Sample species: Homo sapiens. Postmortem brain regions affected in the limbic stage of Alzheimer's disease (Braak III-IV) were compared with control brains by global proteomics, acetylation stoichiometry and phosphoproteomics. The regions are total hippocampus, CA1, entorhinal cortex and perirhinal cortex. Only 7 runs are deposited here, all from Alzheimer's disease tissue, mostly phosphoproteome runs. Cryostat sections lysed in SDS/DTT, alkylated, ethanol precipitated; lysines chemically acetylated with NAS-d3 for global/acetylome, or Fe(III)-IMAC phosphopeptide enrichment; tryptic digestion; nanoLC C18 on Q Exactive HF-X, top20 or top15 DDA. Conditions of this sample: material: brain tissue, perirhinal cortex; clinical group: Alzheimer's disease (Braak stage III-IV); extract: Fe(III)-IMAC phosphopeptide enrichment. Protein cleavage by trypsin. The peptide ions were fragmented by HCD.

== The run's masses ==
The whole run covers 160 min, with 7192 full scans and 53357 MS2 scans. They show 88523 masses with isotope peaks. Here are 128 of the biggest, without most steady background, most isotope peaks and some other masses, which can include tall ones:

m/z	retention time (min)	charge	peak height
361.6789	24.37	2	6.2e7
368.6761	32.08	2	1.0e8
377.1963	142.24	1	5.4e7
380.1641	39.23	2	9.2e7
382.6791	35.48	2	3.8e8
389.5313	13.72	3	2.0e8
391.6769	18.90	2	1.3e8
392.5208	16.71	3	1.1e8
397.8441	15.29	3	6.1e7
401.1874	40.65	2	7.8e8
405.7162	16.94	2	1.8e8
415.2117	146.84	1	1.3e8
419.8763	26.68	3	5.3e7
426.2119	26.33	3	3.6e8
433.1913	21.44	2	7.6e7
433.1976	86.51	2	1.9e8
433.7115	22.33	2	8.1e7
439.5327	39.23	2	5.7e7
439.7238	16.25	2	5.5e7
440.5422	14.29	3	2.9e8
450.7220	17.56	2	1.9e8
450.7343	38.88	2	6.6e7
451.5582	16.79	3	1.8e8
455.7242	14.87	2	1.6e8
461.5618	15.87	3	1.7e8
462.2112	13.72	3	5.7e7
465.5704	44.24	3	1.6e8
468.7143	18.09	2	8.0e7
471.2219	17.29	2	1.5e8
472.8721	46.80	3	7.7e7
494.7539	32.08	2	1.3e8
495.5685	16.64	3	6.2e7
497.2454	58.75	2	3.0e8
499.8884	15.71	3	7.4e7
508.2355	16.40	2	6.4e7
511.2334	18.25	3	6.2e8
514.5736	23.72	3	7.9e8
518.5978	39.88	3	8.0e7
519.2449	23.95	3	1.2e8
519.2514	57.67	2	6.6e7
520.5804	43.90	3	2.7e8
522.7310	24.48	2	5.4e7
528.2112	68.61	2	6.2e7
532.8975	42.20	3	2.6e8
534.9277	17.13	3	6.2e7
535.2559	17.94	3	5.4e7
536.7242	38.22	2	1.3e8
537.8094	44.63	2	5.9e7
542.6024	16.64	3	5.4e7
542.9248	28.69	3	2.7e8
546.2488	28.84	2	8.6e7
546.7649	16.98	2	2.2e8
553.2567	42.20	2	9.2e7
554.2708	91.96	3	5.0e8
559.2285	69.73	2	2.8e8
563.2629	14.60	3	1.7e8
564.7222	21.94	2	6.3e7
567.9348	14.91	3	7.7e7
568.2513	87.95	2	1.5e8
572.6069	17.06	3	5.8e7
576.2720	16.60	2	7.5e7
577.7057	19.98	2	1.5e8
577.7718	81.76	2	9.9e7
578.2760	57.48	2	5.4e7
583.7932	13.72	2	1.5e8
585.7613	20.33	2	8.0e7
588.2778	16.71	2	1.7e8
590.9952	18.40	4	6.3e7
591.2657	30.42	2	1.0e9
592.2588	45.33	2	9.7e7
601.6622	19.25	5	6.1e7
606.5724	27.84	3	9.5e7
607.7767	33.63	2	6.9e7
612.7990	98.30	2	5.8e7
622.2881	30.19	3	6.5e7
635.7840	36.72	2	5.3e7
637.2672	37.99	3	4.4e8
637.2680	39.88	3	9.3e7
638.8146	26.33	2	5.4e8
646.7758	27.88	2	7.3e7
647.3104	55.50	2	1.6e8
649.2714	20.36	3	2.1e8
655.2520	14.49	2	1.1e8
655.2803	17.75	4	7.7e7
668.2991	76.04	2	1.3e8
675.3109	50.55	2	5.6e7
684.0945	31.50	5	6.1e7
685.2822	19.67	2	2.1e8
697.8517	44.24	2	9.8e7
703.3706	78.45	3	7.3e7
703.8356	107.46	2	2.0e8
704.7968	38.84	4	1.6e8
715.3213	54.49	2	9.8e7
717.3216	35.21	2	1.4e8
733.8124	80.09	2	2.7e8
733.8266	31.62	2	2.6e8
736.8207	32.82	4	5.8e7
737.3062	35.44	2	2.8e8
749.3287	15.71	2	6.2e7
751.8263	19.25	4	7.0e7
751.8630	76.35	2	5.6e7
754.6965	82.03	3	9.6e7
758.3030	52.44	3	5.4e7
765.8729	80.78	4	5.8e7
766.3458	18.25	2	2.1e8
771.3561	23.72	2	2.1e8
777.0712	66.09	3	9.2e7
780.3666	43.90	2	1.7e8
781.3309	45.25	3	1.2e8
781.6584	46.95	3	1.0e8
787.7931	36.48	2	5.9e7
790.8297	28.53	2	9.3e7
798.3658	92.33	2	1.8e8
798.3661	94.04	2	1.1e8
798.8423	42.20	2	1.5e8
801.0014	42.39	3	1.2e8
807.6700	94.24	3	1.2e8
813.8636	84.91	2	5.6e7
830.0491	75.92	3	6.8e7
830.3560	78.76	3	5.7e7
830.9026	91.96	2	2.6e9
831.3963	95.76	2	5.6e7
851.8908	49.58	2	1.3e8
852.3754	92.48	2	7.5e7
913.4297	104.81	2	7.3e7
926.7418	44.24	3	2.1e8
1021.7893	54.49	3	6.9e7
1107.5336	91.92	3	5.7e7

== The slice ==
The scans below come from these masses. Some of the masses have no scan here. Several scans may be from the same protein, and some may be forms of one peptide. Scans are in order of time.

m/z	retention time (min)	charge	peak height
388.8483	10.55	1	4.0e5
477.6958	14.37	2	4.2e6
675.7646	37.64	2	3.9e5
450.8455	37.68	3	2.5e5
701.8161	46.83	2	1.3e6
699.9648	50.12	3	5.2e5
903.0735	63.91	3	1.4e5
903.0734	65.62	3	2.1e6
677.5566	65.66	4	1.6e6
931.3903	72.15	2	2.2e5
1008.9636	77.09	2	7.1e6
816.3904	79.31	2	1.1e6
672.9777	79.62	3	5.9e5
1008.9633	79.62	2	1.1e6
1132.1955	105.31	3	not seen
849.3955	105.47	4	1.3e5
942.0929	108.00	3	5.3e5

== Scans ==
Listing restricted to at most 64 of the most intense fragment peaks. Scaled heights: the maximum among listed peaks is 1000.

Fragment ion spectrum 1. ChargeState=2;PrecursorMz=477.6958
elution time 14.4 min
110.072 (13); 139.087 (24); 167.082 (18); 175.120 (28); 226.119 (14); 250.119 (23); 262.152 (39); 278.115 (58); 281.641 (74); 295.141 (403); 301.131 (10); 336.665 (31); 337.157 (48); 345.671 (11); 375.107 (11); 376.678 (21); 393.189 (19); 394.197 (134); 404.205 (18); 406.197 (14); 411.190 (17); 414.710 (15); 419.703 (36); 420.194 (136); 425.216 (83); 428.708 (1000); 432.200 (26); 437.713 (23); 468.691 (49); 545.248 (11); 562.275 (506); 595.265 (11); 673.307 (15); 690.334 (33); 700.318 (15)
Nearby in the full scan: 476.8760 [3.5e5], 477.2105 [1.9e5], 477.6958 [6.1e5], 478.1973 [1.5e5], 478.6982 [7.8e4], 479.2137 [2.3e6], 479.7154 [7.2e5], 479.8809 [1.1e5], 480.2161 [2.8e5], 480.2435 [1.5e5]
Putative IDs: {"S[Phospho]PQHYSR": "99%"}
Ion assignments: y1 (175.120) | y2 (262.152) | y3 (425.216) | y4 (562.275) | y4^2 (281.641) | y5 (690.334) | y5^2 (345.671) | y6^2 (394.197) | y4-17 (545.248) | y5-17 (673.307) | y5-18^2 (336.665) | y5-17^2 (337.157) | b2-98 (167.082) | b3-98 (295.141) | b3-18 (375.107) | b4-98 (432.200) | b5-98 (595.265) | precursor-98^2 (428.708) | precursor-18^2 (468.691) | internal-PQ (226.119) | internal-HY (301.131) | Imm-H (110.072)

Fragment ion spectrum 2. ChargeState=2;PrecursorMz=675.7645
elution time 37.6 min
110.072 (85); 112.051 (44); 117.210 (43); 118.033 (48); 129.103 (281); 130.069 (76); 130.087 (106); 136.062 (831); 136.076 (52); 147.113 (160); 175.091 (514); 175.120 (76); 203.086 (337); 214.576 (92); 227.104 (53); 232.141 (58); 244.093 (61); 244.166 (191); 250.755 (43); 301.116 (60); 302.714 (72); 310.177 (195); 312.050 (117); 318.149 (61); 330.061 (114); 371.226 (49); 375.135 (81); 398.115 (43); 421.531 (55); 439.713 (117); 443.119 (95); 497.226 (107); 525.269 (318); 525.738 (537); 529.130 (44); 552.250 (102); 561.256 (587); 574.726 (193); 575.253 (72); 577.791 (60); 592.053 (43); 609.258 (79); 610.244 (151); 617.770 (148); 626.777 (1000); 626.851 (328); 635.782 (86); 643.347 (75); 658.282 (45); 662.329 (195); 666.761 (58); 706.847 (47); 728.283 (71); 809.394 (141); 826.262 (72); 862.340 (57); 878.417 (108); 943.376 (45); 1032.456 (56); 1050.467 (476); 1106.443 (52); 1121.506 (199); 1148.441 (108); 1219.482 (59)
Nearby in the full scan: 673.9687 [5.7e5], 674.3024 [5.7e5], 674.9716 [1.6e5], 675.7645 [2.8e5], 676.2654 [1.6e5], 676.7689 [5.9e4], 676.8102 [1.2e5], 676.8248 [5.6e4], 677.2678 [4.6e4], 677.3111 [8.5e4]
Putative IDs: {"MAGDS[Phospho]FHSQYK": "99%"}
Ion assignments: y1 (147.113) | y2 (310.177) | y4 (525.269) | y5 (662.329) | y6 (809.394) | y9 (1148.441) | y9^2 (574.726) | y10 (1219.482) | y10^2 (610.244) | b2 (203.086) | b4 (375.135) | b7 (826.262) | y1-18 (129.103) | y1-17 (130.087) | y7-98 (878.417) | y7-98^2 (439.713) | y8-98^2 (497.226) | y9-98 (1050.467) | y9-98^2 (525.738) | y10-98 (1121.506) | y10-98^2 (561.256) | b7-98 (728.283) | b9-98 (943.376) | b10-98 (1106.443) | a2 (175.091) | precursor-98^2 (626.777) | precursor-18^2 (666.761) | internal-AGD (244.093) | Imm-H (110.072) | Imm-Y (136.076)

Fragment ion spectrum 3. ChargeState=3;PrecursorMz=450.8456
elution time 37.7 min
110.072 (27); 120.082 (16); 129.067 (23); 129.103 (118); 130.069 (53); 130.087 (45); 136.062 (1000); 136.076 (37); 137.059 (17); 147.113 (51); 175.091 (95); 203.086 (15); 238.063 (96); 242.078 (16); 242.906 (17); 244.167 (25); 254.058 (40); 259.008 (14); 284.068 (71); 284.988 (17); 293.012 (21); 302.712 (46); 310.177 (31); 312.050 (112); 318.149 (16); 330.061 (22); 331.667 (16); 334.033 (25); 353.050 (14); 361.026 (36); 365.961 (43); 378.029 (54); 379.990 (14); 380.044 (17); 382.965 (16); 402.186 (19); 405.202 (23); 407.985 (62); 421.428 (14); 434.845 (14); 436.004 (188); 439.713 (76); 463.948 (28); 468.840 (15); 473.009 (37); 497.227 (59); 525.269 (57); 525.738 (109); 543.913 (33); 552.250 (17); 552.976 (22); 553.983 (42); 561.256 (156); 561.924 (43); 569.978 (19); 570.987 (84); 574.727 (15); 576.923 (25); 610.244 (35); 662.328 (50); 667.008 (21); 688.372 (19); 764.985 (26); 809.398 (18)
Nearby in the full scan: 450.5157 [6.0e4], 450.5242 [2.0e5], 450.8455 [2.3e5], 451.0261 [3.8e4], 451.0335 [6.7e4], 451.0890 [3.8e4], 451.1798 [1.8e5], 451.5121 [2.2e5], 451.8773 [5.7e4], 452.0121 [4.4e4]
Same neutral mass as scan 2, in a different charge state and at about the same time. Recurring here: that scan's b2, y1, y2, y4, y5, y6, y9^2 and y10^2.
Putative IDs: {"MAGDS[Phospho]FHSQYK": "99%"}
Ion assignments: y1 (147.113) | y2 (310.177) | y4 (525.269) | y5 (662.328) | y5^2 (331.667) | y6 (809.398) | y6^2 (405.202) | y9^2 (574.727) | y10^2 (610.244) | b2 (203.086) | y1-18 (129.103) | y1-17 (130.087) | y7-98^2 (439.713) | y8-98^2 (497.227) | y9-98^2 (525.738) | y10-98^2 (561.256) | a2 (175.091) | Imm-H (110.072) | Imm-F (120.082) | Imm-Y (136.076)

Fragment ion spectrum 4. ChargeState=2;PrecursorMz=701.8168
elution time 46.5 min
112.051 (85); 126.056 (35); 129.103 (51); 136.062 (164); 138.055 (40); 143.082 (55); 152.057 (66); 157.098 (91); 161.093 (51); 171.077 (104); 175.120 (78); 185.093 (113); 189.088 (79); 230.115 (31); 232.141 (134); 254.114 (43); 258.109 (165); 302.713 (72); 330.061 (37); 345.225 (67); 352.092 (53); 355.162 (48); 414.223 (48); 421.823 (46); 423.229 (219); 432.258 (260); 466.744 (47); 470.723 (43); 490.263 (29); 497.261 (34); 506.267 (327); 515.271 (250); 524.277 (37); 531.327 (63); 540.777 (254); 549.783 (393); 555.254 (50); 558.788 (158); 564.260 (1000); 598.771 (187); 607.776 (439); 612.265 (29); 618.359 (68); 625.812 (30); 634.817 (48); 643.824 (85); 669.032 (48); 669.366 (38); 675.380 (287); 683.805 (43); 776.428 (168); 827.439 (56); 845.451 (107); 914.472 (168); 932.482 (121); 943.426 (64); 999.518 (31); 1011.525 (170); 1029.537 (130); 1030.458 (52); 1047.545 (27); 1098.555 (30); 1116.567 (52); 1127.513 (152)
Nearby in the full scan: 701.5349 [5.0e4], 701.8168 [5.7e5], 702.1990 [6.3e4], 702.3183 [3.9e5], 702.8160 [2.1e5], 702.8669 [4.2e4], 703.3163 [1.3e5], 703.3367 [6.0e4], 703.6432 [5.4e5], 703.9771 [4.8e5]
Putative IDs: {"TSSPSS[Phospho]TGSVSLGR": "98%"}
Ion assignments: y1 (175.120) | y2 (232.141) | y3 (345.225) | y4 (432.258) | y5 (531.327) | y6 (618.359) | y7 (675.380) | y8 (776.428) | y9 (943.426) | y10 (1030.458) | y11 (1127.513) | y11^2 (564.260) | y12^2 (607.776) | b2 (189.088) | y9-98 (845.451) | y9-98^2 (423.229) | y10-98 (932.482) | y10-98^2 (466.744) | y11-98 (1029.537) | y11-98^2 (515.271) | y11-18^2 (555.254) | y12-98 (1116.567) | y12-98^2 (558.788) | y12-18^2 (598.771) | b2-18 (171.077) | b3-18 (258.109) | b4-18 (355.162) | a2 (161.093) | internal-SP-28 (157.098) | internal-SP (185.093) | internal-PSS[Phospho] (352.092)

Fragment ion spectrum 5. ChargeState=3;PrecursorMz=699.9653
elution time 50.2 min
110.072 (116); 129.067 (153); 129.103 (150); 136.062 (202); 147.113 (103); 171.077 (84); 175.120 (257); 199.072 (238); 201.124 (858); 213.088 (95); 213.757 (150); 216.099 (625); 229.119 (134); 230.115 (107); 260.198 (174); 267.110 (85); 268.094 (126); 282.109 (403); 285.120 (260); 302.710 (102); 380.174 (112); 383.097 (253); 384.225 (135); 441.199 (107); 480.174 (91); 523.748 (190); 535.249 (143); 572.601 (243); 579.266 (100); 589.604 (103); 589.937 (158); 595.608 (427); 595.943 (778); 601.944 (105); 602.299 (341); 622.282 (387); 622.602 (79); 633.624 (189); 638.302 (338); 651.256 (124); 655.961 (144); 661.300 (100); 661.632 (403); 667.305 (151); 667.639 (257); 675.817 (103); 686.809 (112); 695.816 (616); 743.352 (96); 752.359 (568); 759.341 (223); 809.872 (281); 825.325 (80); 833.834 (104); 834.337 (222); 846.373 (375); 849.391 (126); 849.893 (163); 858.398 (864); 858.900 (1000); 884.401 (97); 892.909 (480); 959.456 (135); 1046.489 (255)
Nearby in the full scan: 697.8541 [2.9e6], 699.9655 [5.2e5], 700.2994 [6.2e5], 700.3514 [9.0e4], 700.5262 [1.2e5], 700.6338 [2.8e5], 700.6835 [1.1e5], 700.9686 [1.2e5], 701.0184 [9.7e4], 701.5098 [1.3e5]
Putative IDs: {"TNS[Phospho]PDLDTQSLSHSSGTDR": "99%"}
Ion assignments: y1 (175.120) | y5 (535.249) | y6 (622.282) | y7 (759.341) | y7^2 (380.174) | y8 (846.373) | y9 (959.456) | y10 (1046.489) | y10^2 (523.748) | y12^2 (638.302) | y13^2 (695.816) | y14^2 (752.359) | y15^2 (809.872) | y16^2 (858.398) | y16^3 (572.601) | b2 (216.099) | b3 (383.097) | y11-17^2 (579.266) | y13-18^2 (686.809) | y14-18^2 (743.352) | y16-18^2 (849.391) | y16-17^2 (849.893) | y17-98^2 (892.909) | b2-17 (199.072) | b3-98 (285.120) | precursor-98^3 (667.305) | internal-SL (201.124) | internal-PD (213.088) | internal-DL (229.119) | internal-TQ (230.115) | internal-PDLD (441.199) | Imm-H (110.072) | precursor-98^3+i (667.639) | y16^2+i (858.900)

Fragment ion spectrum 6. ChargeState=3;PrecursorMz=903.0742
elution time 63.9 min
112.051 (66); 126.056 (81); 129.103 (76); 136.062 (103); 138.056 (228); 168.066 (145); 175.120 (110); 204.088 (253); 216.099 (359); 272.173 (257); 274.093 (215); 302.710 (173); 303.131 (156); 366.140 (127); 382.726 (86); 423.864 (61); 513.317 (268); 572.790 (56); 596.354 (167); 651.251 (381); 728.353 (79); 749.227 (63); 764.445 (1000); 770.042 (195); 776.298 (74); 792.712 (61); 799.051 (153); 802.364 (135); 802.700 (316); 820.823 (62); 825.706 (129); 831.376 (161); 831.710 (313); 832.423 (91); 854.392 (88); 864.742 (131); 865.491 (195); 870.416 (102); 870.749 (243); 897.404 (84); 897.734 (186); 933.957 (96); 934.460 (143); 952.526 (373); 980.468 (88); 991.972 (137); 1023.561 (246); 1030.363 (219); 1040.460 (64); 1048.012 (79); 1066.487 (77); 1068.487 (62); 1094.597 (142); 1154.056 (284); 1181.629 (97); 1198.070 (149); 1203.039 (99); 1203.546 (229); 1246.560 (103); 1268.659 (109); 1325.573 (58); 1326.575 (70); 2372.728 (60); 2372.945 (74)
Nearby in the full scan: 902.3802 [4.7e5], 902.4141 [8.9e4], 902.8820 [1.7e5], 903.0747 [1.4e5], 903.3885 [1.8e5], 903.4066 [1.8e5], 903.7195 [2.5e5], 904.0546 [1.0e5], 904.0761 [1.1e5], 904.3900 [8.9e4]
Putative IDs: {"TNSPDLDTQS[Phospho]LSHSSGTDRDPLQR": "50%", "TNSPDLDT[Phospho]QSLSHSSGTDRDPLQR": "35%"}
Positional isomers that this scan does not fully resolve.
Ion assignments (top candidate): y1 (175.120) | y4 (513.317) | y10^2 (572.790) | y13^2 (728.353) | y18^2 (1040.460) | y21^3 (802.364) | y22^2 (1246.560) | y22^3 (831.376) | b2 (216.099) | b3 (303.131) | y17-98^2 (933.957) | y19-98^2 (1048.012) | y21-98^2 (1154.056) | precursor-98^3 (870.416) | precursor-17^3 (897.404) | y21^3+i (802.700) | y22^3+i (831.710) | precursor-98^3+i (870.749) | precursor-17^3+i (897.734) | y17-98^2+i (934.460)

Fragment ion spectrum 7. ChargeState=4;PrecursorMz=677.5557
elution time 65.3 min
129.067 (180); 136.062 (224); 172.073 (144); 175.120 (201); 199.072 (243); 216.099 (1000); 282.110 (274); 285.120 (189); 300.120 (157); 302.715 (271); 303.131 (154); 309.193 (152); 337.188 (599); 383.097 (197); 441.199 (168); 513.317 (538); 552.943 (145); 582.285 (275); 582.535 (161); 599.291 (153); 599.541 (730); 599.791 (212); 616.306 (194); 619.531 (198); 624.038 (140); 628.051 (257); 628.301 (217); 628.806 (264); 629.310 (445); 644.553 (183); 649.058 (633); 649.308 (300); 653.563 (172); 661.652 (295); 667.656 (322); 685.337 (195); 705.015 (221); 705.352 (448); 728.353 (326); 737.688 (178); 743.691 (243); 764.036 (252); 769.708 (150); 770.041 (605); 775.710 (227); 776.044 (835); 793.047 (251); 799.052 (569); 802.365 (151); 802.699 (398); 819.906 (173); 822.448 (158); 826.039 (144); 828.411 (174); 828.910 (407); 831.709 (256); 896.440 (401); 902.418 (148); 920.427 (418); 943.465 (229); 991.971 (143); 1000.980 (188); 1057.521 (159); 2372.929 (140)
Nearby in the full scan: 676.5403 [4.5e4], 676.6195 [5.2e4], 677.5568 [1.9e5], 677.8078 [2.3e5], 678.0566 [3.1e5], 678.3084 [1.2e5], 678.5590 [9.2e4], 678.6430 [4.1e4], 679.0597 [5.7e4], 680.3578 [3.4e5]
Compared with scan 5, this peptide measures about 609.32 Da heavier. Recurring here: that scan's b2, b3 and y1. Moved by the same mass, divided by the ion's charge: that scan's y10^2 to 828.411 (y15^2 here), y16^3 to 775.710 (y21^3 here).
Putative IDs: {"TNS[Phospho]PDLDTQSLSHSSGTDRDPLQR": "70%", "TNSPDLDT[Phospho]QSLSHSSGTDRDPLQR": "15%"}
Positional isomers that this scan does not fully resolve.
Ion assignments (top candidate): y1 (175.120) | y4 (513.317) | y11^2 (616.306) | y13^2 (728.353) | y15^2 (828.411) | y19^3 (705.015) | y21^3 (775.710) | b2 (216.099) | b3 (383.097) | y18-17^2 (991.971) | b2-17 (199.072) | b3-98 (285.120) | internal-PDLD (441.199) | y19^3+i (705.352)

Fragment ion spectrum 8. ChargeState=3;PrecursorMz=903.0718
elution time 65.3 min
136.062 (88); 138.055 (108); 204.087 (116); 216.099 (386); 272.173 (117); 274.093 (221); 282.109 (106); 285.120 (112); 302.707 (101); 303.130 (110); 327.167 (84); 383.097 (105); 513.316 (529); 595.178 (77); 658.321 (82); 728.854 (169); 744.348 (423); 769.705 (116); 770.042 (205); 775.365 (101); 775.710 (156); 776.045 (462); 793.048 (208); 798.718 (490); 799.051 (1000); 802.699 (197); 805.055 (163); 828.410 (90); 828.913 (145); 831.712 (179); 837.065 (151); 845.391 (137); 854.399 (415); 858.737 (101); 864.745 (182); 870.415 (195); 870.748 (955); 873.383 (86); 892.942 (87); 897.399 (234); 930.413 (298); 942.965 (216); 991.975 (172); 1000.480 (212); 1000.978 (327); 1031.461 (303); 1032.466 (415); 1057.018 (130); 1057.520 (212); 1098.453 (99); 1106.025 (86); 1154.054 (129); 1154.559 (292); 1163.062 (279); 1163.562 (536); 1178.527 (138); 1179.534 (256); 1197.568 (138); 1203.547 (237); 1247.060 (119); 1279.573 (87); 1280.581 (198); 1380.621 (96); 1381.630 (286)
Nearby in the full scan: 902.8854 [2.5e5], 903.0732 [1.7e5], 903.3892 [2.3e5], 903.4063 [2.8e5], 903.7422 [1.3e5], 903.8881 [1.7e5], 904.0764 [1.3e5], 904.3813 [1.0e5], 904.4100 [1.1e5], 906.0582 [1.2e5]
Compared with scan 5, this peptide measures about 609.32 Da heavier. The peaks in common include that scan's b2 and b3. Shifted by that mass, divided by the ion's charge: scan 5's y10^2 to 828.410 (y15^2 here), y12^2 to 942.965 (y17^2 here), y13^2 to 1000.480 (y18^2 here), y14^2 to 1057.018 (y19^2 here), y16^2 to 1163.062 (y21^2 here).
Putative IDs: {"TNS[Phospho]PDLDTQSLSHSSGTDRDPLQR": "90%"}
Ion assignments: y4 (513.316) | y15^2 (828.410) | y17^2 (942.965) | y18^2 (1000.480) | y19^2 (1057.018) | y21^2 (1163.062) | y21^3 (775.710) | b2 (216.099) | b3 (383.097) | b5 (595.178) | y20-17^2 (1106.025) | y21-18^2 (1154.054) | y22-98^2 (1197.568) | b3-98 (285.120) | precursor-98^3 (870.415) | precursor-17^3 (897.399) | y15^2+i (828.913) | y18^2+i (1000.978) | y19^2+i (1057.520) | y21-18^2+i (1154.559) | y21^2+i (1163.562)

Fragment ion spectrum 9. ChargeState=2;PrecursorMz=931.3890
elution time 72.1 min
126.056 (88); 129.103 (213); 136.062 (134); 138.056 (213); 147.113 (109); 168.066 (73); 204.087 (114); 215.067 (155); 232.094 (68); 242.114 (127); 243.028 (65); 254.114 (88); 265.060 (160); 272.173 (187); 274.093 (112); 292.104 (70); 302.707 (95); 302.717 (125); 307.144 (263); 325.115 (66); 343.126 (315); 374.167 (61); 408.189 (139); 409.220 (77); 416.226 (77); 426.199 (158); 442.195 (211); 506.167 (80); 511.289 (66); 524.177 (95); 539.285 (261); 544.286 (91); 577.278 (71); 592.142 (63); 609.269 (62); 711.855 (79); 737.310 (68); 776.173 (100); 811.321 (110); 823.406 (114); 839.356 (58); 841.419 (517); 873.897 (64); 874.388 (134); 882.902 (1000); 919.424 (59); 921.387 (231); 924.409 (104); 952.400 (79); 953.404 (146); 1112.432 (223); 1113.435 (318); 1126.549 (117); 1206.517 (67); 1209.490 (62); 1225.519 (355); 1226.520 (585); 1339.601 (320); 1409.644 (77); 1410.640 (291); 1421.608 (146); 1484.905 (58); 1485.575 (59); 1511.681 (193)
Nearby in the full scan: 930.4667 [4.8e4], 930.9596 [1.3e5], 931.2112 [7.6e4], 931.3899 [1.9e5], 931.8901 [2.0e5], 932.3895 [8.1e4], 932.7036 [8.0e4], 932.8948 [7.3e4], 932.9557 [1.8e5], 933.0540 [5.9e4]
Putative IDs: {"S[Phospho]PSTAILC[Carbamidomethyl]NTC[Carbamidomethyl]GNVC[Carbamidomethyl]K": "95%"}
Ion assignments: y1 (147.113) | y2 (307.144) | y5 (577.278) | y6 (737.310) | y8 (952.400) | y9 (1112.432) | y10 (1225.519) | y12 (1409.644) | b2 (265.060) | b5 (524.177) | y1-18 (129.103) | b3-98 (254.114) | b5-98 (426.199) | b5-18 (506.167) | b6-98 (539.285)

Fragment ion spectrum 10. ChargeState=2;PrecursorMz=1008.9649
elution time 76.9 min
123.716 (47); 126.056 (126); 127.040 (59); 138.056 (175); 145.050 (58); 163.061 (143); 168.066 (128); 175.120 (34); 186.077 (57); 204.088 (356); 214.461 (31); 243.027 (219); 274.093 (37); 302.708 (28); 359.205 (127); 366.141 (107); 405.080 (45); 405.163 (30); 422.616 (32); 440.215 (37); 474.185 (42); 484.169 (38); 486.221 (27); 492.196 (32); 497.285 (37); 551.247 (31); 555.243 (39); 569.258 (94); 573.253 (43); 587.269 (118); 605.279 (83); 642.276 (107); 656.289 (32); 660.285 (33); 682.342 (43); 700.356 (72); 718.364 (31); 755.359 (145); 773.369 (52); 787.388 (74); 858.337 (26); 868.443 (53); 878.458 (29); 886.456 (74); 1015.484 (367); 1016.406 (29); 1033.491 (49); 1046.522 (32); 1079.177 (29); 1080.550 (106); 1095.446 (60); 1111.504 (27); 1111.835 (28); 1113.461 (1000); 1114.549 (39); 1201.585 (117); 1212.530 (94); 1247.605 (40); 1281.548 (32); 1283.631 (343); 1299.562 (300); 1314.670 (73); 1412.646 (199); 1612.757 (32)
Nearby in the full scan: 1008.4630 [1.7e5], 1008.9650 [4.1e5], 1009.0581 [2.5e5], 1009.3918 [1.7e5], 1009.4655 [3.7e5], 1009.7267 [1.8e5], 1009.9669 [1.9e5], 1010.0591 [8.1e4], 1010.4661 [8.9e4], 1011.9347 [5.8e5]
Putative IDs: {"TSSESIISVPASSTSGS[Phospho]PSR": "70%", "TSSESIISVPASSTS[Phospho]GSPSR": "15%", "TSSESIISVPASS[Phospho]TSGSPSR": "10%"}
Positional isomers that this scan does not fully resolve.
Ion assignments (top candidate): y1 (175.120) | y3 (359.205) | y8 (858.337) | y10 (1016.406) | y11 (1113.461) | y12 (1212.530) | y13 (1299.562) | y14 (1412.646) | y16 (1612.757) | b4 (405.163) | b5 (492.196) | b6 (605.279) | b7 (718.364) | y11-98 (1015.484) | y11-18 (1095.446) | y12-98 (1114.549) | y13-98 (1201.585) | y13-18 (1281.548) | y14-98 (1314.670) | b5-18 (474.185) | b6-18 (587.269) | b7-18 (700.356) | b8-18 (787.388) | b9-18 (886.456)

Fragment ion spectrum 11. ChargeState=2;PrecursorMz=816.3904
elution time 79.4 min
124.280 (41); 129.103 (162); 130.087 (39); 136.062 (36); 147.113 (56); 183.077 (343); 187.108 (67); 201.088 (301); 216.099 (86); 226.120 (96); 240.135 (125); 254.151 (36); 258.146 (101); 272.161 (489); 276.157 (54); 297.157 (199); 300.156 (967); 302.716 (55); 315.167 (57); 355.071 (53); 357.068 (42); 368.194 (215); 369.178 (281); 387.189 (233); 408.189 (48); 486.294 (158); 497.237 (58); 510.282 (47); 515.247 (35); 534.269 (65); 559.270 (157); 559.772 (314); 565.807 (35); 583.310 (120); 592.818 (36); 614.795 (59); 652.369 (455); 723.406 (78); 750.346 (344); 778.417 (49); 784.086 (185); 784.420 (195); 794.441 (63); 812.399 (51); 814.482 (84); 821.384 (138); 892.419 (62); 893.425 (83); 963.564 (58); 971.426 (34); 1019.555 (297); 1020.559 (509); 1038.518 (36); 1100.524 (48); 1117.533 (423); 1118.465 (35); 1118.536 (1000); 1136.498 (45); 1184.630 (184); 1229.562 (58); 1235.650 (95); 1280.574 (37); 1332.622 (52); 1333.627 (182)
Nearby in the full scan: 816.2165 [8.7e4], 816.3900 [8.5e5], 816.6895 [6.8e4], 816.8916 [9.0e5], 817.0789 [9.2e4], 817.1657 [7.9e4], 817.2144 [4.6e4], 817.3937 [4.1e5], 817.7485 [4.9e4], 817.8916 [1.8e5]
Putative IDs: {"[Acetyl]-SAVSQPQAAPS[Phospho]PLEK": "99%"}
Ion assignments: y1 (147.113) | y2 (276.157) | y4 (486.294) | y6 (750.346) | y7 (821.384) | y8 (892.419) | y10 (1117.533) | y10^2 (559.270) | y12 (1332.622) | b2 (201.088) | b3 (300.156) | b4 (387.189) | b5 (515.247) | y1-18 (129.103) | y1-17 (130.087) | y2-18 (258.146) | y6-98 (652.369) | y7-98 (723.406) | y8-98 (794.441) | y10-98 (1019.555) | y10-98^2 (510.282) | b2-18 (183.077) | b4-18 (369.178) | b5-18 (497.237) | a3 (272.161) | internal-VS (187.108) | internal-SQ (216.099) | internal-QP (226.120) | internal-AAP (240.135) | internal-PQA (297.157) | internal-VSQ (315.167) | internal-PQAA (368.194)

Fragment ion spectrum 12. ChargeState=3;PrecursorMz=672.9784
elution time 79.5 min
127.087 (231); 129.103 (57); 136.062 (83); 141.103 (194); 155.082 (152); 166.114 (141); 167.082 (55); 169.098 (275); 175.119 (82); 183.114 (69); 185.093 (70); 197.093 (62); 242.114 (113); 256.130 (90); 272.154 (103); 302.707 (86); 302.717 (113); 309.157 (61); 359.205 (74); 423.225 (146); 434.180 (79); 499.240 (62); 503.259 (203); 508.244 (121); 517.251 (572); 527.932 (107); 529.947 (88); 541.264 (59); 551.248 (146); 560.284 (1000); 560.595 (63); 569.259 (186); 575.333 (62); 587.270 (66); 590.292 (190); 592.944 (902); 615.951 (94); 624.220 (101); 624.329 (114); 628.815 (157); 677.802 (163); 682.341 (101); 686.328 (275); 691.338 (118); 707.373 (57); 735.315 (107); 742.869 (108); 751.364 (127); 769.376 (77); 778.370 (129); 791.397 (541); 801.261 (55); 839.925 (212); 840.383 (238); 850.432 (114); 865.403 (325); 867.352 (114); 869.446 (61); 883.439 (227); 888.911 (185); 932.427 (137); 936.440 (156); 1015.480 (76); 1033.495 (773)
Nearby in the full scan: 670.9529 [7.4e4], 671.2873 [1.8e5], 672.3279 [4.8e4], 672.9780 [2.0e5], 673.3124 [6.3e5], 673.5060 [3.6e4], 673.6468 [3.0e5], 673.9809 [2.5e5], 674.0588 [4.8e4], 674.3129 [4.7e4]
Putative IDs: {"TSSES[Phospho]IISVPASSTSGSPSR": "35%", "TS[Phospho]SESIISVPASSTSGSPSR": "25%", "TSS[Phospho]ESIISVPASSTSGSPSR": "15%", "T[Phospho]SSESIISVPASSTSGSPSR": "10%"}
Positional isomers that this scan does not fully resolve.
Ion assignments (top candidate): y1 (175.119) | y3 (359.205) | y5 (503.259) | y6 (590.292) | y7 (691.338) | y8 (778.370) | y9 (865.403) | y10 (936.440) | y11 (1033.495) | y11^2 (517.251) | y11-18 (1015.480) | y11-18^2 (508.244) | b6-98 (587.270) | b8-18 (867.352) | internal-GSP (242.114) | internal-PAS (256.130)

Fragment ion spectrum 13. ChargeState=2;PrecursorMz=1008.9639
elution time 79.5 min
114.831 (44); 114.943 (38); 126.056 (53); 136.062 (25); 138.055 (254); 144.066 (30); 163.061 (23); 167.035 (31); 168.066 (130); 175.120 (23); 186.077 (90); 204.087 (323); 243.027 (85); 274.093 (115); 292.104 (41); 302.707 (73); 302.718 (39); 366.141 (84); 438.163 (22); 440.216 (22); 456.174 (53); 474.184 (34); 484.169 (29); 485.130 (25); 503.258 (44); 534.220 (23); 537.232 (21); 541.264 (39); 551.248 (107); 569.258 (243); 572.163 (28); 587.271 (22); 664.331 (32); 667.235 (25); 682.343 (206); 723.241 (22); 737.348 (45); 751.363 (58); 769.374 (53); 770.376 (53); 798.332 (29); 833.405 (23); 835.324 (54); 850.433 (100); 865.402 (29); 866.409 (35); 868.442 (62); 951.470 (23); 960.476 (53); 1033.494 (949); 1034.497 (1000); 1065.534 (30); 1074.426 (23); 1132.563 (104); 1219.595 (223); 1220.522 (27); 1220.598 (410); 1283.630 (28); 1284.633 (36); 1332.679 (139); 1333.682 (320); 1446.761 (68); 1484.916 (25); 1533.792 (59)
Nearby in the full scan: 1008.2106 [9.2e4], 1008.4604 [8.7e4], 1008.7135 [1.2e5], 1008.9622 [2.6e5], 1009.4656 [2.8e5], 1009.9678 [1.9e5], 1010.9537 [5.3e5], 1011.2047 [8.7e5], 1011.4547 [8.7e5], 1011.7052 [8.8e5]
Putative IDs: {"T[Phospho]SSESIISVPASSTSGSPSR": "35%", "TSS[Phospho]ESIISVPASSTSGSPSR": "25%", "TS[Phospho]SESIISVPASSTSGSPSR": "20%"}
Positional isomers that this scan does not fully resolve.
Ion assignments (top candidate): y1 (175.120) | y5 (503.258) | y9 (865.402) | y11 (1033.494) | y12 (1132.563) | y13 (1219.595) | y14 (1332.679) | b4 (485.130) | b5 (572.163) | b7 (798.332) | b5-98 (474.184) | b6-98 (587.271) | b6-18 (667.235) | y11+i (1034.497)

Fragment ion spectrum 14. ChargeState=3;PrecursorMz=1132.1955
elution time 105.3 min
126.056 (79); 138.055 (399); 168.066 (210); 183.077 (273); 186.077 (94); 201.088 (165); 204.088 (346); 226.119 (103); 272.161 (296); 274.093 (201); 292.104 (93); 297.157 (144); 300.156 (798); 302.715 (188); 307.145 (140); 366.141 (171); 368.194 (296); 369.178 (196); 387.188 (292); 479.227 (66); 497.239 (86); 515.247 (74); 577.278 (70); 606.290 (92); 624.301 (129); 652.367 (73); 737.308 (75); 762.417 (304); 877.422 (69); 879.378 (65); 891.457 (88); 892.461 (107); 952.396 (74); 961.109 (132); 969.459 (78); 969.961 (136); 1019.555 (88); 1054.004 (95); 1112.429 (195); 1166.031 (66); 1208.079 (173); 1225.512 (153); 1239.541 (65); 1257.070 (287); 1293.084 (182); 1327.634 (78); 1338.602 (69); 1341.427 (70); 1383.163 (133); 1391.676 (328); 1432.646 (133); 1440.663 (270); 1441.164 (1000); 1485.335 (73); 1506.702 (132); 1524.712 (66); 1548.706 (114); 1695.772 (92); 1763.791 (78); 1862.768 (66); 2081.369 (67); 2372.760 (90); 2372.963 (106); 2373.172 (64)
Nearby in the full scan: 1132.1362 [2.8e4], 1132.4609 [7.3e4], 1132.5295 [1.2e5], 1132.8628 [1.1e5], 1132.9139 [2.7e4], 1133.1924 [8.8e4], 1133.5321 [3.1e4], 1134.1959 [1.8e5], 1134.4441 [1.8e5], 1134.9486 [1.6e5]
Putative IDs: {"[Acetyl]-SAVSQPQAAPSPLEKS[Phospho]PSTAILC[Carbamidomethyl]NTC[Carbamidomethyl]GNVC[Carbamidomethyl]K": "45%", "[Acetyl]-SAVSQPQAAPSPLEKSPS[Phospho]TAILC[Carbamidomethyl]NTC[Carbamidomethyl]GNVC[Carbamidomethyl]K": "20%", "[Acetyl]-SAVSQPQAAPS[Phospho]PLEKSPSTAILC[Carbamidomethyl]NTC[Carbamidomethyl]GNVC[Carbamidomethyl]K": "15%", "[Acetyl]-SAVSQPQAAPSPLEKSPST[Phospho]AILC[Carbamidomethyl]NTC[Carbamidomethyl]GNVC[Carbamidomethyl]K": "10%"}
Positional isomers that this scan does not fully resolve.
Ion assignments (top candidate): y2 (307.145) | y5 (577.278) | y6 (737.308) | y8 (952.396) | y9 (1112.429) | y10 (1225.512) | y11 (1338.602) | y22^2 (1257.070) | y26^2 (1440.663) | b2 (201.088) | b3 (300.156) | b4 (387.188) | b5 (515.247) | y16-98 (1763.791) | y22-98^2 (1208.079) | y26-98^2 (1391.676) | b2-18 (183.077) | b4-18 (369.178) | b5-18 (497.239) | a3 (272.161) | internal-PQA (297.157) | internal-PQAA (368.194) | internal-PSPLEK (652.367)

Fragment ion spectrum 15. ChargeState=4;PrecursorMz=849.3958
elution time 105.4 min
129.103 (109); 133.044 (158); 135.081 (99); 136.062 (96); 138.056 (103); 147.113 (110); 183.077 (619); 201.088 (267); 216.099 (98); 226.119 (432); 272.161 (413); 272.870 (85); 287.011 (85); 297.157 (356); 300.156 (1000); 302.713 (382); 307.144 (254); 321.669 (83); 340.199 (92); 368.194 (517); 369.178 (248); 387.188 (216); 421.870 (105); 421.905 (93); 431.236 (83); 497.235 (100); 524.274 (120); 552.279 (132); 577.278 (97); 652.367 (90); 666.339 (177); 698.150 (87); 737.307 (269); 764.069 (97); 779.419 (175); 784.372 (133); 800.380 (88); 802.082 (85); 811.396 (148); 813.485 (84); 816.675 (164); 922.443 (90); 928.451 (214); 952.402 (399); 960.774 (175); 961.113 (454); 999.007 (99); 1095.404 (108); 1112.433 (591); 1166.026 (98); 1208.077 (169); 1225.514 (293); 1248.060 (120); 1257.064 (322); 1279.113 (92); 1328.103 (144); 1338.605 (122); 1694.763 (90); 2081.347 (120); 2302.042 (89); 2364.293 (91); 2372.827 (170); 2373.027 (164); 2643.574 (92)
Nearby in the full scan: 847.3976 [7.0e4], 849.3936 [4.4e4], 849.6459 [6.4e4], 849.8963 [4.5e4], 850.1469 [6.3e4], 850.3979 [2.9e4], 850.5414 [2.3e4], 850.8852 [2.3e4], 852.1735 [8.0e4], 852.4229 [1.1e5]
Putative IDs: {"[Acetyl]-SAVSQPQAAPS[Phospho]PLEKSPSTAILC[Carbamidomethyl]NTC[Carbamidomethyl]GNVC[Carbamidomethyl]K": "50%", "[Acetyl]-SAVSQPQAAPSPLEKS[Phospho]PSTAILC[Carbamidomethyl]NTC[Carbamidomethyl]GNVC[Carbamidomethyl]K": "45%"}
Positional isomers that this scan does not fully resolve.
Ion assignments (top candidate): y1 (147.113) | y2 (307.144) | y5 (577.278) | y6 (737.307) | y8 (952.402) | y9 (1112.433) | y10 (1225.514) | y11 (1338.605) | y15 (1694.763) | y22^2 (1257.064) | y24^2 (1328.103) | y26^3 (960.774) | b2 (201.088) | b3 (300.156) | b4 (387.188) | b8 (811.396) | b24^2 (1279.113) | y1-18 (129.103) | y9-17 (1095.404) | y22-98^2 (1208.077) | y22-18^2 (1248.060) | b2-18 (183.077) | b4-18 (369.178) | b5-18 (497.235) | a3 (272.161) | internal-SQ (216.099) | internal-QP (226.119) | internal-PQA (297.157) | internal-PQAA (368.194) | internal-PLEKSP (652.367) | Imm-C(cam) (133.044) | y26^3+i (961.113)

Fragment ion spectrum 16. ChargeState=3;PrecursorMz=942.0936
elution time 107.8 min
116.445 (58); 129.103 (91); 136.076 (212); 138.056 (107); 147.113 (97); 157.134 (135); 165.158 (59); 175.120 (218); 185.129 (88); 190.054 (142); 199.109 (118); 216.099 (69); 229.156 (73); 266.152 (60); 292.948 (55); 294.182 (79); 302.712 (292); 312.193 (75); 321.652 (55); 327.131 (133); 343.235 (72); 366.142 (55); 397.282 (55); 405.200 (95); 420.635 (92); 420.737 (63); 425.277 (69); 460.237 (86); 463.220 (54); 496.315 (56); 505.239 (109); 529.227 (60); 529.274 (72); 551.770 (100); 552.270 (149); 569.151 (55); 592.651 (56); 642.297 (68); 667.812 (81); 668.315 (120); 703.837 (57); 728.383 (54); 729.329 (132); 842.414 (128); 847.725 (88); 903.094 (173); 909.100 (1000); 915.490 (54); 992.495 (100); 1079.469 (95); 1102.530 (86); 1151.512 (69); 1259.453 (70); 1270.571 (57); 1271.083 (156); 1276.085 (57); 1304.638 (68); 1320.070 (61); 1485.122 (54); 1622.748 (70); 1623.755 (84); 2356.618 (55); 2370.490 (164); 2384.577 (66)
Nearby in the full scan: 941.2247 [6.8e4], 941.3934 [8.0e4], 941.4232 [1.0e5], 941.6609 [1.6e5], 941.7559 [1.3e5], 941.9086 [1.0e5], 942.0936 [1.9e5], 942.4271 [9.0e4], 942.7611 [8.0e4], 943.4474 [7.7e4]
Putative IDs: {"AIYDIDRPDMISYS[Phospho]PYISHSAGDR as its M+2 isotope": "85%"}
Ion assignments: y1 (175.120) | y5 (505.239) | y6 (642.297) | y6^2 (321.652) | y7 (729.329) | y8 (842.414) | y10 (1102.530) | y10^2 (551.770) | b2 (185.129) | b4 (463.220) | y12-98^2 (667.812) | b14-98 (1622.748) | a2 (157.134) | internal-SAG (216.099) | Imm-Y (136.076) | y10^2+i (552.270) | y12-98^2+i (668.315) | b14-98+i (1623.755)

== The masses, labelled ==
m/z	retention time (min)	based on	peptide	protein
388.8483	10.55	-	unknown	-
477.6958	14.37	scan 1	S[Phospho]PQHYSR	ABLIM2
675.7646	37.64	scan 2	MAGDS[Phospho]FHSQYK	a variant or close relative of ABLIM2
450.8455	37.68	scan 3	MAGDS[Phospho]FHSQYK	a variant or close relative of ABLIM2
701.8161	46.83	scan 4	TSSPSS[Phospho]TGSVSLGR	ABLIM2
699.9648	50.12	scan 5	TNS[Phospho]PDLDTQSLSHSSGTDR	ABLIM2
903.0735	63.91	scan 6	TNSPDLDTQS[Phospho]LSHSSGTDRDPLQR (site uncertain)	ABLIM2
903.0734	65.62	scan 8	TNS[Phospho]PDLDTQSLSHSSGTDRDPLQR	ABLIM2
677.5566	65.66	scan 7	TNS[Phospho]PDLDTQSLSHSSGTDRDPLQR (site uncertain)	ABLIM2
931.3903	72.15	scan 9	S[Phospho]PSTAILC[Carbamidomethyl]NTC[Carbamidomethyl]GNVC[Carbamidomethyl]K	ABLIM2
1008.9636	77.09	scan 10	TSSESIISVPASSTSGS[Phospho]PSR (site uncertain)	ABLIM2
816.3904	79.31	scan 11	[Acetyl]-SAVSQPQAAPS[Phospho]PLEK	ABLIM2
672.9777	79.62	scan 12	TSSES[Phospho]IISVPASSTSGSPSR (site uncertain)	ABLIM2
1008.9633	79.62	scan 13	T[Phospho]SSESIISVPASSTSGSPSR (site uncertain)	ABLIM2
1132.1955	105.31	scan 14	[Acetyl]-SAVSQPQAAPSPLEKS[Phospho]PSTAILC[Carbamidomethyl]NTC[Carbamidomethyl]GNVC[Carbamidomethyl]K (site uncertain)	ABLIM2
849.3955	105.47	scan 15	[Acetyl]-SAVSQPQAAPS[Phospho]PLEKSPSTAILC[Carbamidomethyl]NTC[Carbamidomethyl]GNVC[Carbamidomethyl]K (site uncertain)	ABLIM2
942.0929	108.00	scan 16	AIYDIDRPDMISYS[Phospho]PYISHSAGDR as its M+2 isotope	ABLIM2

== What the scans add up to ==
- Scans 1, 2, 3, 4, 5, 6, 7, 8, 9, 10, 11, 12, 13, 14, 15 and 16: 10 peptides of Actin-binding LIM protein 2 (ABLIM2, Q6H8Q1) or of its close relatives.